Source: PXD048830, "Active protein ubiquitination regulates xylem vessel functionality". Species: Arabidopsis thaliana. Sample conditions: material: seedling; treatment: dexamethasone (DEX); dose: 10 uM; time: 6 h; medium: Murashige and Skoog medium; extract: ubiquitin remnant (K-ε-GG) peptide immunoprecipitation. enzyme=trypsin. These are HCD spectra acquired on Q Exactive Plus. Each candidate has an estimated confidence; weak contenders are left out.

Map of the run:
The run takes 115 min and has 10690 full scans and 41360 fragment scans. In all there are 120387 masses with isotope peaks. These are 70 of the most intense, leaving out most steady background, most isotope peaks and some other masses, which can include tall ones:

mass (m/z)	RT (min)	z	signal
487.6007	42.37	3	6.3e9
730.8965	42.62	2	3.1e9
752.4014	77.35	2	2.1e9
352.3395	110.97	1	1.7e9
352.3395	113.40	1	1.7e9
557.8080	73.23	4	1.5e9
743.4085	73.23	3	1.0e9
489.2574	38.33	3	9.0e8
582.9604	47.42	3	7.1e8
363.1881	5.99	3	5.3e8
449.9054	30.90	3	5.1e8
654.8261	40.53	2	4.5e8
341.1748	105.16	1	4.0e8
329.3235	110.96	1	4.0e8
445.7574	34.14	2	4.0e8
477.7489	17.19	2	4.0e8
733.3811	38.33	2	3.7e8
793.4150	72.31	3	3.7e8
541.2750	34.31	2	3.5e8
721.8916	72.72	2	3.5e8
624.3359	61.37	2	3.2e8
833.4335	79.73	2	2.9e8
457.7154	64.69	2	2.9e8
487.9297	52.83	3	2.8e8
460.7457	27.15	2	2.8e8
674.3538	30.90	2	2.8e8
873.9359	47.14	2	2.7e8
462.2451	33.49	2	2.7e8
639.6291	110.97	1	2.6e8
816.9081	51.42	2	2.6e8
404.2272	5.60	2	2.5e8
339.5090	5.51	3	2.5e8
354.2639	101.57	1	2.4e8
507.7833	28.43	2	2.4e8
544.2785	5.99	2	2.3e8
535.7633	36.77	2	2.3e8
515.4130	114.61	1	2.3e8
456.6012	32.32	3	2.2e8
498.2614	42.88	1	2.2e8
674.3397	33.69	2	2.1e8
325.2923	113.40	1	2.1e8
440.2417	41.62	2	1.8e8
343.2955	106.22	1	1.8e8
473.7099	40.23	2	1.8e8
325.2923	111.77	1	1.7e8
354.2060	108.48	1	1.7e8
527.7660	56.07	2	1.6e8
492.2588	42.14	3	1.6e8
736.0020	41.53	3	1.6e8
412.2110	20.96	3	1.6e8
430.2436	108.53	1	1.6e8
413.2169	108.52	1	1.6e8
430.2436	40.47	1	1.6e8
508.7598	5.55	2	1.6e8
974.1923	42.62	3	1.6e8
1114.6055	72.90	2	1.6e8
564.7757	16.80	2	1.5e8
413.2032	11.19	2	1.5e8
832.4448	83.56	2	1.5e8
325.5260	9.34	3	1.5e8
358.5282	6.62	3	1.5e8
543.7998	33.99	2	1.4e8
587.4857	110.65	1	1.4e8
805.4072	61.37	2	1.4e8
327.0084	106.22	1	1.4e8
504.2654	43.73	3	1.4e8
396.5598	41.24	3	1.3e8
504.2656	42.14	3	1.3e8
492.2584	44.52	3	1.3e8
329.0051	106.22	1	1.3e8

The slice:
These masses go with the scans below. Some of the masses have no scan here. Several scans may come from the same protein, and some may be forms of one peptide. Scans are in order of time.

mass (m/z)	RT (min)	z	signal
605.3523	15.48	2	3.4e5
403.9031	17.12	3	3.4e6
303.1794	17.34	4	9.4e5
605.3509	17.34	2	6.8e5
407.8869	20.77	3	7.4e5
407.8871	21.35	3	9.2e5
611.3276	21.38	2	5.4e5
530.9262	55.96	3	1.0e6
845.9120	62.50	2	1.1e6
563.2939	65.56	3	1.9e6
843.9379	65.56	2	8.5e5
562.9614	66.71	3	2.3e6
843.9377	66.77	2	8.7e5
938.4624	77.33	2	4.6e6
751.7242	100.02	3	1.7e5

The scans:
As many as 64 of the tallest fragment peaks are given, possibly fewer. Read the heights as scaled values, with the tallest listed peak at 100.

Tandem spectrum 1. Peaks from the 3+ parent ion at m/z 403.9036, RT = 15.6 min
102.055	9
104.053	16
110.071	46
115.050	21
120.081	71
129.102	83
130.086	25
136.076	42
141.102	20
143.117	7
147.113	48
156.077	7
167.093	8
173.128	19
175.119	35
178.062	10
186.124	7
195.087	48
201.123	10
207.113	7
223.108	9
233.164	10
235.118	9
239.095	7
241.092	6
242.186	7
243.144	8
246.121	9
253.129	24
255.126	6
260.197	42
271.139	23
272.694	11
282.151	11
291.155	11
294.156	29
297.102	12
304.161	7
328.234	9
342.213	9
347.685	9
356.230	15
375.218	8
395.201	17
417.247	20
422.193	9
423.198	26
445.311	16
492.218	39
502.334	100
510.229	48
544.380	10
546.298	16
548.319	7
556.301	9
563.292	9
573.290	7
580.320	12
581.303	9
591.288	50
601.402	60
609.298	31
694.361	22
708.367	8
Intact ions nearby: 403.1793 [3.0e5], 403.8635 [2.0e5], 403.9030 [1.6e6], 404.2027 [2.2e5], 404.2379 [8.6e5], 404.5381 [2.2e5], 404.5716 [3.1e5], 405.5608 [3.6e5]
Fragment ions: 147.113 y1 +K, 260.197 y2 +L, 502.334 y3 +K[GG], 601.402 y4 +V, 195.087 b2 +GH, 294.156 b3 +V, 423.198 b4 +E, 510.229 b5 +S, 609.298 b6 +V, 708.367 b7 +V, 129.102 y1-H2O, 130.086 y1-NH3, 242.186 y2-H2O, 492.218 b5-H2O, 591.288 b6-H2O, 167.093 a2, 395.201 a4, 581.303 a6, 328.234 K[GG]L-CO internal, 342.213 VK[GG] internal, 356.230 K[GG]L internal, 102.055 immonium E, 110.071 immonium H
Likeliest peptide: GHVESVVK[GG]LK
Confidence: 0.99
Source protein: ATPase 2, plasma membrane-type (AHA2, P19456) (or a close relative)

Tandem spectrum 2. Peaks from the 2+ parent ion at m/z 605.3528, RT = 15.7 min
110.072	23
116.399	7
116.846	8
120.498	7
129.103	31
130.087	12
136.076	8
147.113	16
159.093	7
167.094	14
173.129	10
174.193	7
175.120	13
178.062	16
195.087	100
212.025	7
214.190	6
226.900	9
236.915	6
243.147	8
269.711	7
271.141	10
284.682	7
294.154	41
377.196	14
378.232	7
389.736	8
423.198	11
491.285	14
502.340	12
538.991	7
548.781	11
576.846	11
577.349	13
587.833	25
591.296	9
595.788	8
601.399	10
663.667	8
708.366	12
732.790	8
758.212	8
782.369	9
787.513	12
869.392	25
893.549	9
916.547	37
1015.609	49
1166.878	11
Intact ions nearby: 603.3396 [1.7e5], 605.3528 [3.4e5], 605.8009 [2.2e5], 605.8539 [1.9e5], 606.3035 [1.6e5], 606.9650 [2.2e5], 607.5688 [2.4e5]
Same neutral mass as scan 1, in a different charge state and at about the same time. Shared peaks include that scan's b2, b3, b4, b7, y1, y3 and y4.
Fragment ions: 147.113 y1 +K, 502.340 y3 +K[GG]L, 601.399 y4 +V, 787.513 y6 +SV, 916.547 y7 +E, 1015.609 y8 +V, 576.846 y9^2 +H, 195.087 b2 +GH, 294.154 b3 +V, 423.198 b4 +E, 708.366 b7 +SVV, 129.103 y1-H2O, 130.087 y1-NH3, 591.296 b6-H2O, 167.094 a2, 110.072 immonium H, 577.349 y9^2 iso1
Likeliest peptide: GHVESVVK[GG]LK
Confidence: 0.99
Source protein: ATPase 2, plasma membrane-type (AHA2, P19456) (or a close relative)

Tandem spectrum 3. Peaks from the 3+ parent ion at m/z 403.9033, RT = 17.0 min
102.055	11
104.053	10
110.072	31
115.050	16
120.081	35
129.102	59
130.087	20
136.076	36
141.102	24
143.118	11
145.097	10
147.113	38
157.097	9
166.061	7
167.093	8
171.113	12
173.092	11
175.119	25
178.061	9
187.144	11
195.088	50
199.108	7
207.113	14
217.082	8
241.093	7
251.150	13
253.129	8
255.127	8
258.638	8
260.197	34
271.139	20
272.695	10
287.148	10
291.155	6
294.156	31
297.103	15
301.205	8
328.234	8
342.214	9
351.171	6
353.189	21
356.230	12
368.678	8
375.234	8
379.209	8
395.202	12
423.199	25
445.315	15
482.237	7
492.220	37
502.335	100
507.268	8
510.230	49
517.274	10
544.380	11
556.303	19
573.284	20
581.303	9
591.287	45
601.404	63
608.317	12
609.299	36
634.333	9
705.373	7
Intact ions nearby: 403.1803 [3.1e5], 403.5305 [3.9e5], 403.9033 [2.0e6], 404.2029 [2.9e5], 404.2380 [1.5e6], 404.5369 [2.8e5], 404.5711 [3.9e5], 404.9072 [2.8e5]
The same precursor as scan 1. Shared peaks include scan 1's b3, b4, b5, b6, y1, y2, y3 and y4.
Fragment ions: 147.113 y1 +K, 260.197 y2 +L, 502.335 y3 +K[GG], 601.404 y4 +V, 301.205 y4^2, 195.088 b2 +GH, 294.156 b3 +V, 423.199 b4 +E, 510.230 b5 +S, 609.299 b6 +V, 129.102 y1-H2O, 130.087 y1-NH3, 492.220 b5-H2O, 591.287 b6-H2O, 167.093 a2, 395.202 a4, 482.237 a5, 581.303 a6, 217.082 ES internal, 328.234 K[GG]L-CO internal, 342.214 VK[GG] internal, 356.230 K[GG]L internal, 102.055 immonium E, 110.072 immonium H
Likeliest peptide: GHVESVVK[GG]LK
Confidence: 0.99
Source protein: ATPase 2, plasma membrane-type (AHA2, P19456) (or a close relative)

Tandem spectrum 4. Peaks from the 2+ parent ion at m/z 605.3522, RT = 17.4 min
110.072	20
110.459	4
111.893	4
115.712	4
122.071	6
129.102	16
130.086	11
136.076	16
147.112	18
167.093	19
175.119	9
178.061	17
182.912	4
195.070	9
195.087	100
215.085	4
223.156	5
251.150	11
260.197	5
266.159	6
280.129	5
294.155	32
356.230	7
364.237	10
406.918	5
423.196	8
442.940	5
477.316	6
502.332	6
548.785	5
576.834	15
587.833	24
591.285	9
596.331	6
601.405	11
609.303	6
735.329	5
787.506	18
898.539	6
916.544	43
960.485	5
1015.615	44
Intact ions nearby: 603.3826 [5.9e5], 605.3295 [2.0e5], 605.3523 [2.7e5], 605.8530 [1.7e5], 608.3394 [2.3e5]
Same neutral mass as scan 1, in a different charge state, but 2 min later. Recurring here: that scan's b2, b3, b4, b6, y1, y2, y3 and y4.
Fragment ions: 147.112 y1 +K, 260.197 y2 +L, 502.332 y3 +K[GG], 601.405 y4 +V, 787.506 y6 +SV, 916.544 y7 +E, 1015.615 y8 +V, 576.834 y9^2 +H, 195.087 b2 +GH, 294.155 b3 +V, 423.196 b4 +E, 609.303 b6 +SV, 129.102 y1-H2O, 130.086 y1-NH3, 898.539 y7-H2O, 591.285 b6-H2O, 167.093 a2, 266.159 a3, 356.230 K[GG]L internal, 110.072 immonium H
Likeliest peptide: GHVESVVK[GG]LK
Confidence: 0.99
Source protein: ATPase 2, plasma membrane-type (AHA2, P19456) (or a close relative)

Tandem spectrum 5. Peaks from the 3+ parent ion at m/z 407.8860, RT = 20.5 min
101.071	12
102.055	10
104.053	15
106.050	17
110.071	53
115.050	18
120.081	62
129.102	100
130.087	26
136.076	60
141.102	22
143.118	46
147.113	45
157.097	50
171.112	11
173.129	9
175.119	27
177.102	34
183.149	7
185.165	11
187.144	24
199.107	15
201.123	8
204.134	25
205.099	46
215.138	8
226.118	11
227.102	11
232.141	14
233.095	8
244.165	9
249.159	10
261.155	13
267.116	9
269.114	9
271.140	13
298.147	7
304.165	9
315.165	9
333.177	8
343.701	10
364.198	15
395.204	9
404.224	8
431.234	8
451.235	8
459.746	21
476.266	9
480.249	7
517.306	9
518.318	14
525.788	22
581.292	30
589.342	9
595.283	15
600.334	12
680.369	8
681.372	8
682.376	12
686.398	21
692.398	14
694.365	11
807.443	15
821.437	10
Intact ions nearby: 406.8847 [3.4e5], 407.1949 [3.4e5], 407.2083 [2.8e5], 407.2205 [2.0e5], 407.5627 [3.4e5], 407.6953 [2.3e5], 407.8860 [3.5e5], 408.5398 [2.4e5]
Fragment ions: 147.113 y1 +K, 692.398 y5, 821.437 y6 +E, 459.746 y7^2 +P, 205.099 b2 +GF, 304.165 b3 +V, 129.102 y1-H2O, 130.087 y1-NH3, 451.235 y7-NH3^2, 177.102 a2, 102.055 immonium E, 120.081 immonium F
Likeliest peptide: GFVPETTTK[GG]K
Confidence: 0.95
Source protein: Uncharacterized protein (AN1_LOCUS2794, A0A654EP11)

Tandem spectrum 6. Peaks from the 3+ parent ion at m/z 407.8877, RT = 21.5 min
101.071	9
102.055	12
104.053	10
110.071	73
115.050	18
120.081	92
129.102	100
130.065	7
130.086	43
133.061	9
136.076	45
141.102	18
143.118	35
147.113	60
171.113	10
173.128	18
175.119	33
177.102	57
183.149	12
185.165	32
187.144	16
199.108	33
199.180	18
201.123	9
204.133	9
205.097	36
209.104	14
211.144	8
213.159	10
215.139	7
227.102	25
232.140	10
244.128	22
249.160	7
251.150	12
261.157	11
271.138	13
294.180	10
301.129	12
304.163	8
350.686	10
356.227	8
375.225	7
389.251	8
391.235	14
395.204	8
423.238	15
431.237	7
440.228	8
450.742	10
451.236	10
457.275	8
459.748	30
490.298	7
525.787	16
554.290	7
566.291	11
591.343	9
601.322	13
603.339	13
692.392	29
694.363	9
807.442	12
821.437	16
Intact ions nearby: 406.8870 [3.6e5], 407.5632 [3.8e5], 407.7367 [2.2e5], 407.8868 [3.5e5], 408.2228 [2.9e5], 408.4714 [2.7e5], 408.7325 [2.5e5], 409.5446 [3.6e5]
Same precursor as scan 5. Shared peaks include scan 5's b2, b3, y1, y5, y6 and y7^2.
Fragment ions: 147.113 y1 +K, 389.251 y2 +K[GG], 490.298 y3 +T, 591.343 y4 +T, 692.392 y5 +T, 821.437 y6 +E, 459.748 y7^2 +P, 205.097 b2 +GF, 304.163 b3 +V, 129.102 y1-H2O, 130.086 y1-NH3, 450.742 y7-H2O^2, 451.236 y7-NH3^2, 177.102 a2, 102.055 immonium E, 120.081 immonium F
Likeliest peptide: GFVPETTTK[GG]K
Confidence: 0.99
Source protein: Uncharacterized protein (AN1_LOCUS2794, A0A654EP11)

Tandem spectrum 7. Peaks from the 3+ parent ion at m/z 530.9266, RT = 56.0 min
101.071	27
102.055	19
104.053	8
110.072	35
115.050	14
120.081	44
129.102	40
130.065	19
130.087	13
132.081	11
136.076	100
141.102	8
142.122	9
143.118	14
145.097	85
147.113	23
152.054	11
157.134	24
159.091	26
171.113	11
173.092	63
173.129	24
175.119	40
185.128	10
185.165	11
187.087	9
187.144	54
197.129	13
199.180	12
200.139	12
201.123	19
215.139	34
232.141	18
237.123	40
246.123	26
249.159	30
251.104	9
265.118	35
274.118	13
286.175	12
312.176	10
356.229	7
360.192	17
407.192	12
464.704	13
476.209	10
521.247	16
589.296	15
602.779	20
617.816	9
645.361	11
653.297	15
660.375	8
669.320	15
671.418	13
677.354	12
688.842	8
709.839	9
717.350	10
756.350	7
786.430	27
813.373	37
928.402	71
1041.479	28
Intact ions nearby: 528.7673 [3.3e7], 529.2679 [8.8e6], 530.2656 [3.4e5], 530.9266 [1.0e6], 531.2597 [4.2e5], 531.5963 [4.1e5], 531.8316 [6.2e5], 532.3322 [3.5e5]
Fragment ions: 175.119 y1 +R, 312.176 y2 +H, 669.320 y5 +GNW, 756.350 y6 +S, 813.373 y7 +G, 407.192 y7^2, 928.402 y8 +D, 464.704 y8^2, 1041.479 y9 +I, 521.247 y9^2, 602.779 y10^2 +Y, 653.297 y11^2 +T, 709.839 y12^2 +L, 173.092 b2 +TA, 286.175 b3 +L, 645.361 b6-H2O, 145.097 a2, 157.134 AL-CO internal, 185.128 AL internal, 187.144 LT-CO internal, 197.129 LT-H2O internal, 215.139 LT internal, 237.123 TY-CO internal, 265.118 TY internal, 110.072 immonium H, 136.076 immonium Y, 159.091 immonium W
Likeliest peptide: TALTYIDGSGNWHR
Confidence: 0.99
Source protein: ATPase 2, plasma membrane-type (AHA2, P19456)

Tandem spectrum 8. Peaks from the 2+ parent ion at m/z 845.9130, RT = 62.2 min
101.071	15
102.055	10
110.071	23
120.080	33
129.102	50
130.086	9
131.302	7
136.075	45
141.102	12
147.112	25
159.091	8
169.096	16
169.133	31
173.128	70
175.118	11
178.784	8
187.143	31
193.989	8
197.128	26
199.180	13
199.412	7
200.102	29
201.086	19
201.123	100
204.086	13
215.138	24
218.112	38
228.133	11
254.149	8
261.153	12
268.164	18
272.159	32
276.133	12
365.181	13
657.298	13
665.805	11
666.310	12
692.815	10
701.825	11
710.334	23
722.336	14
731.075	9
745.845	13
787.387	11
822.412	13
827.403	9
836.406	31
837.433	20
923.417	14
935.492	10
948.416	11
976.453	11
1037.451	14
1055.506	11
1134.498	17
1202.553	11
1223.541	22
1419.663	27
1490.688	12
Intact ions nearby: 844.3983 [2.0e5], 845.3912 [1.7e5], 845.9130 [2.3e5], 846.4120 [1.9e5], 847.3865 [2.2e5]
Fragment ions: 218.112 y2 +QA, 365.181 y3 +F, 722.336 y5 +K[GG]D, 923.417 y7 +SN, 1037.451 y8 +N, 1223.541 y9 +W, 1419.663 y11 +PV, 710.334 y11^2, 1490.688 y12 +A, 745.845 y12^2, 201.123 b2 +TV, 272.159 b3 +A, 200.102 y2-H2O, 201.086 y2-NH3, 701.825 y11-NH3^2, 254.149 b3-H2O, 837.433 b8-H2O, 173.128 a2, 141.102 AP-CO internal, 169.096 AP internal, 169.133 PV-CO internal, 197.128 PV internal, 268.164 VAP internal, 276.133 FQ internal, 101.071 immonium Q, 120.080 immonium F, 159.091 immonium W
Likeliest peptide: TVAPVWNSNK[GG]DFQA
Confidence: 0.99
Source protein: UDP-xylose transporter 3 (UXT3, Q8RXL8)

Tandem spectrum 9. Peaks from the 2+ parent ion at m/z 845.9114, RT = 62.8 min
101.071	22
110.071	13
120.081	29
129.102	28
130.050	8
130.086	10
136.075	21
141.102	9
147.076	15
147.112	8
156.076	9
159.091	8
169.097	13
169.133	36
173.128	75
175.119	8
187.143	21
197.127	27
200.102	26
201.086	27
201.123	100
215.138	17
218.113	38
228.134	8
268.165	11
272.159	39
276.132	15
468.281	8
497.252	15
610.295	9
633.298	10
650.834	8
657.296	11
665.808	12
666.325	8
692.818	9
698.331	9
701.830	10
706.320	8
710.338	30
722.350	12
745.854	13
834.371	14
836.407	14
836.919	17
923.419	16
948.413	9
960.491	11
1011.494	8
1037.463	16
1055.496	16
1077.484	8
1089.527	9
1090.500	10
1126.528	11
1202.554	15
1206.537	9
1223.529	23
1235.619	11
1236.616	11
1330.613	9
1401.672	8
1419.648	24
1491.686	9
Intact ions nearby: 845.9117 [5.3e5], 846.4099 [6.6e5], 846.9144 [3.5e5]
Same precursor as scan 8. Recurring here: that scan's b2, b3, y2, y5, y7, y8, y11^2 and y12^2.
Fragment ions: 218.113 y2 +QA, 722.350 y5 +K[GG]DF, 923.419 y7 +SN, 1037.463 y8 +N, 710.338 y11^2 +PVW, 745.854 y12^2 +A, 201.123 b2 +TV, 272.159 b3 +A, 468.281 b5 +PV, 200.102 y2-H2O, 201.086 y2-NH3, 173.128 a2, 141.102 AP-CO internal, 169.097 AP internal, 169.133 PV-CO internal, 197.127 PV internal, 268.165 VAP internal, 276.132 FQ internal, 497.252 PVWN internal, 633.298 K[GG]DFQ internal, 101.071 immonium Q, 120.081 immonium F, 159.091 immonium W
Likeliest peptide: TVAPVWNSNK[GG]DFQA
Confidence: 0.99
Source protein: UDP-xylose transporter 3 (UXT3, Q8RXL8)

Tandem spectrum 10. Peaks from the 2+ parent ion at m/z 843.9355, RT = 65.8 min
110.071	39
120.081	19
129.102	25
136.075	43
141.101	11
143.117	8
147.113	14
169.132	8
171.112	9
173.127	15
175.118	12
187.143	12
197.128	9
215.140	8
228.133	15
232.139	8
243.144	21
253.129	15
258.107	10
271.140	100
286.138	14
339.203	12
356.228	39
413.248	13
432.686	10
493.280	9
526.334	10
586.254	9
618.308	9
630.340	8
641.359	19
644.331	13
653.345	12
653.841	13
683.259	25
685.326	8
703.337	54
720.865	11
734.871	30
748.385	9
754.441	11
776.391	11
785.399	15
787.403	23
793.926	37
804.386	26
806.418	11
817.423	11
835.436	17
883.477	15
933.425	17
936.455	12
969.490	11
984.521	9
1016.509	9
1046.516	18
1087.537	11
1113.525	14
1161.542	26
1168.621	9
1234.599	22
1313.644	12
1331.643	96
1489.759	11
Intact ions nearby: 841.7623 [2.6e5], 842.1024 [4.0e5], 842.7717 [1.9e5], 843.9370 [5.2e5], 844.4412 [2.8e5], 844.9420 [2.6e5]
Fragment ions: 703.337 y6, 804.386 y7 +T, 933.425 y8 +E, 1046.516 y9 +I, 1161.542 y10 +D, 1331.643 y12 +GL, 787.403 y13^2 +K[GG], 356.228 b2 +LK[GG], 413.248 b3 +G, 526.334 b4 +L, 641.359 b5 +D, 754.441 b6 +I, 883.477 b7 +E, 984.521 b8 +T, 1168.621 b10 +PS, 653.345 b11^2 +H, 734.871 b12^2 +Y, 785.399 b13^2 +T, 685.326 y6-H2O, 1313.644 y12-H2O, 339.203 b2-NH3, 644.331 b11-H2O^2, 776.391 b13-H2O^2, 835.436 precursor-NH3^2, 143.117 GL-CO internal, 171.112 GL internal, 286.138 GLD internal, 110.071 immonium H, 136.075 immonium Y, 653.841 b11^2 iso1
Likeliest peptide: LK[GG]GLDIETPSHYTV
Confidence: 0.99
Source protein: ATPase 2, plasma membrane-type (AHA2, P19456)

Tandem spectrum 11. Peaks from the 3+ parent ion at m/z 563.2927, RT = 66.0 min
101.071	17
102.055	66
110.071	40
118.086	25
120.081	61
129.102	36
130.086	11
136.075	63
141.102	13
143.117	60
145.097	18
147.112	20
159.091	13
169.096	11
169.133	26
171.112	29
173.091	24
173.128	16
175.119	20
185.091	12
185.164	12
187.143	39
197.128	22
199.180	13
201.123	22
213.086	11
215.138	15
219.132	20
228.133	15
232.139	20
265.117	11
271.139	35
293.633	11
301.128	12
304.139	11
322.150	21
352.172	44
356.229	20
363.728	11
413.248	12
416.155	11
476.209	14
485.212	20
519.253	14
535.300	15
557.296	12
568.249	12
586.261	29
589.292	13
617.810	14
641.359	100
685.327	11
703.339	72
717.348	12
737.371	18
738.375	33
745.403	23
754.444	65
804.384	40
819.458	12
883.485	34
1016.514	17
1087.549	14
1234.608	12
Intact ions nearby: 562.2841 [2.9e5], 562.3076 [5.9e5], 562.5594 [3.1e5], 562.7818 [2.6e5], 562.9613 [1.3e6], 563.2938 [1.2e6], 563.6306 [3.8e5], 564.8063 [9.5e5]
Fragment ions: 118.086 y1 +V, 219.132 y2 +T, 519.253 y4 +HY, 703.339 y6 +PS, 352.172 y6^2, 804.384 y7 +T, 356.229 b2 +LK[GG], 413.248 b3 +G, 641.359 b5 +LD, 754.444 b6 +I, 883.485 b7 +E, 201.123 y2-H2O, 685.327 y6-H2O, 304.139 PSH-H2O internal, 322.150 PSH internal, 485.212 PSHY internal, 586.261 PSHYT internal, 102.055 immonium E, 110.071 immonium H, 136.075 immonium Y
Likeliest peptide: LK[GG]GLDIETPSHYTV picked at isotope +1
Confidence: 0.99
Source protein: ATPase 2, plasma membrane-type (AHA2, P19456)

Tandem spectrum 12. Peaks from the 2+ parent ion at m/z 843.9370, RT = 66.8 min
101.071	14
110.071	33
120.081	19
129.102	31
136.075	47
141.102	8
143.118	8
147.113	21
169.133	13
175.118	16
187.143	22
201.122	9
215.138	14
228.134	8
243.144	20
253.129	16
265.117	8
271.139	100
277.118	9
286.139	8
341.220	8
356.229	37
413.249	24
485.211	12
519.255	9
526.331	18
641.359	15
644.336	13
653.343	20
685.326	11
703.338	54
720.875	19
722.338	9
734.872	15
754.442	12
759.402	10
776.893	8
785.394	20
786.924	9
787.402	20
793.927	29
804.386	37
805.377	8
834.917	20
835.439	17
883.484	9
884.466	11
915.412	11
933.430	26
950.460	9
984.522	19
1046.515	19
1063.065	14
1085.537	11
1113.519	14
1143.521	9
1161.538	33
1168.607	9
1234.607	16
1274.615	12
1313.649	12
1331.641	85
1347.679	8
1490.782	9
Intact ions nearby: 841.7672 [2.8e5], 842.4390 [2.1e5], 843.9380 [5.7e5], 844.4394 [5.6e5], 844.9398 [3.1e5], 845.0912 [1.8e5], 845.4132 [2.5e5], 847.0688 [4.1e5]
The same precursor as scan 10. Recurring here: scan 10's b13^2, y6, y7, y8, y9, y10, y12 and y13^2.
Fragment ions: 519.255 y4, 703.338 y6 +PS, 804.386 y7 +T, 933.430 y8 +E, 1046.515 y9 +I, 1161.538 y10 +D, 1274.615 y11 +L, 1331.641 y12 +G, 787.402 y13^2 +K[GG], 356.229 b2 +LK[GG], 413.249 b3 +G, 526.331 b4 +L, 641.359 b5 +D, 754.442 b6 +I, 883.484 b7 +E, 984.522 b8 +T, 1168.607 b10 +PS, 653.343 b11^2 +H, 734.872 b12^2 +Y, 785.394 b13^2 +T, 201.122 y2-H2O, 685.326 y6-H2O, 915.412 y8-H2O, 1143.521 y10-H2O, 644.336 b11-H2O^2, 265.117 YT internal, 286.139 GLD internal, 485.211 PSHY internal, 110.071 immonium H, 136.075 immonium Y
Likeliest peptide: LK[GG]GLDIETPSHYTV
Confidence: 0.99
Source protein: ATPase 2, plasma membrane-type (AHA2, P19456)

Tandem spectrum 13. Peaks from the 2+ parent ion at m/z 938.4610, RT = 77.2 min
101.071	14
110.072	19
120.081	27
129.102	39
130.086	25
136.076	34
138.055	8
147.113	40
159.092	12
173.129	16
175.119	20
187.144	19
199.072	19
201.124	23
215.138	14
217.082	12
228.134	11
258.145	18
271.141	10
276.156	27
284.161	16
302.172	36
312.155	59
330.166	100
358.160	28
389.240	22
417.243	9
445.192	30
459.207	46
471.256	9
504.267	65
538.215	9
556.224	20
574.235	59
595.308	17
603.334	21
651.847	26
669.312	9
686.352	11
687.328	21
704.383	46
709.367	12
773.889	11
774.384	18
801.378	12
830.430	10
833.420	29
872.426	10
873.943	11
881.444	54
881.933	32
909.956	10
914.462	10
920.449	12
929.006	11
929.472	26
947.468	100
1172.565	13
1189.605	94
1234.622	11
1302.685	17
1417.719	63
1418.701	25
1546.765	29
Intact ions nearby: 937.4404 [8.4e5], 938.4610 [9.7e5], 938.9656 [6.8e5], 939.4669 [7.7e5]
Fragment ions: 147.113 y1 +K, 276.156 y2 +E, 389.240 y3 +L, 504.267 y4 +D, 603.334 y5 +V, 704.383 y6 +T, 833.420 y7 +E, 947.468 y8 +N, 1189.605 y9 +K[GG], 595.308 y9^2, 1302.685 y10 +I, 651.847 y10^2, 1417.719 y11 +D, 709.367 y11^2, 1546.765 y12 +E, 773.889 y12^2, 830.430 y13^2 +L, 873.943 y14^2 +S, 217.082 b2 +[Acetyl]-SS, 330.166 b3 +L, 459.207 b4 +E, 574.235 b5 +D, 687.328 b6 +I, 129.102 y1-H2O, 130.086 y1-NH3, 258.145 y2-H2O, 199.072 b2-H2O, 312.155 b3-H2O, 556.224 b5-H2O, 669.312 b6-H2O, 302.172 a3, 173.129 SL-CO internal, 201.124 SL internal, 358.160 LED internal, 445.192 SLED internal, 471.256 DIK[GG] internal, 774.384 y12^2 iso1
Likeliest peptide: [Acetyl]-SSLEDIK[GG]NETVDLEK
Confidence: 0.99
Source protein: ATPase 2, plasma membrane-type (AHA2, P19456)

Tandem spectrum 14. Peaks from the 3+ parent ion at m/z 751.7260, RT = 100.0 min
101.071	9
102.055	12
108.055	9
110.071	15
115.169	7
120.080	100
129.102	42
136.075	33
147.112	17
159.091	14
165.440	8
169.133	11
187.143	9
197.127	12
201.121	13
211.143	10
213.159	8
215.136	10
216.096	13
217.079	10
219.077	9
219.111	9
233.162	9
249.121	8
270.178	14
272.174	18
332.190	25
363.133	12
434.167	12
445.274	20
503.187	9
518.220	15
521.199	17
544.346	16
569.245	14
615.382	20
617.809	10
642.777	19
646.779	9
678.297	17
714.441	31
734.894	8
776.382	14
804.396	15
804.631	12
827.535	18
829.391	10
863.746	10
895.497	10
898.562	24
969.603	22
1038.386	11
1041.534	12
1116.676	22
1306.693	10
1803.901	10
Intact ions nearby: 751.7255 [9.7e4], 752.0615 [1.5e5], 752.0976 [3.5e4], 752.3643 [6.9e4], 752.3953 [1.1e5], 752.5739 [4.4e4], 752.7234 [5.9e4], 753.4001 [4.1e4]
Fragment ions: 147.112 y1 +K, 332.190 y3 +NA, 445.274 y4 +I, 544.346 y5 +V, 615.382 y6 +A, 714.441 y7 +V, 827.535 y8 +L, 898.562 y9 +A, 969.603 y10 +A, 1116.676 y11 +F, 216.096 b2 +SQ, 363.133 b3 +M[Oxidation], 434.167 b4 +A, 521.199 b5 +S, 129.102 y1-H2O, 201.121 y2-NH3, 503.187 b5-H2O, 213.159 LV internal, 217.079 TD internal, 219.077 M[Oxidation]A internal, 219.111 FA internal, 249.121 FT internal, 270.178 VAV internal, 518.220 PGFTD internal, 101.071 immonium Q, 120.080 immonium F
Likeliest peptide: SQM[Oxidation]ASPGFTDVFAALVAVINAK
Confidence: 0.99
Source protein: At1g80930/F23A5_23 (At1g80930, Q9SAG7)

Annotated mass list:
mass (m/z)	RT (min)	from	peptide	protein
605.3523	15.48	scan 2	GHVESVVK[GG]LK	AHA2 (or a close relative)
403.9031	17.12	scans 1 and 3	GHVESVVK[GG]LK	AHA2 (or a close relative)
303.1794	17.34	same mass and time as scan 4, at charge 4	GHVESVVK[GG]LK	AHA2 (or a close relative)
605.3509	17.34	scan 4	GHVESVVK[GG]LK	AHA2 (or a close relative)
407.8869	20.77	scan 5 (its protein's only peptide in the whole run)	GFVPETTTK[GG]K	Uncharacterized protein (A0A654EP11) (rests on one peptide)
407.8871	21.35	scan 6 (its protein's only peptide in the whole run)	GFVPETTTK[GG]K	Uncharacterized protein (A0A654EP11) (rests on one peptide)
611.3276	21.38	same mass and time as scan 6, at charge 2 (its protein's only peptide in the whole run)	GFVPETTTK[GG]K	Uncharacterized protein (A0A654EP11) (rests on one peptide)
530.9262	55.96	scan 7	TALTYIDGSGNWHR	AHA2
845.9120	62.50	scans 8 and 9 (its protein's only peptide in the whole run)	TVAPVWNSNK[GG]DFQA	UXT3 (rests on one peptide)
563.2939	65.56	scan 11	LK[GG]GLDIETPSHYTV picked at isotope +1	AHA2
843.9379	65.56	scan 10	LK[GG]GLDIETPSHYTV	AHA2
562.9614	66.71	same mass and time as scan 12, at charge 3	LK[GG]GLDIETPSHYTV	AHA2
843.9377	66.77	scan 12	LK[GG]GLDIETPSHYTV	AHA2
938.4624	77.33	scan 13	[Acetyl]-SSLEDIK[GG]NETVDLEK	AHA2
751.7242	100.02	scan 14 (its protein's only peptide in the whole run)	SQM[Oxidation]ASPGFTDVFAALVAVINAK	At1g80930/F23A5_23 (Q9SAG7) (rests on one peptide)

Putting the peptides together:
- Scans 1, 2, 3, 4, 7, 10, 11, 12 and 13: 4 peptides of ATPase 2, plasma membrane-type (AHA2, P19456). These scans cover residues 2-16, 407-420 and 927-948 of its 948 residues. 1 of the peptides could also come from a close relative.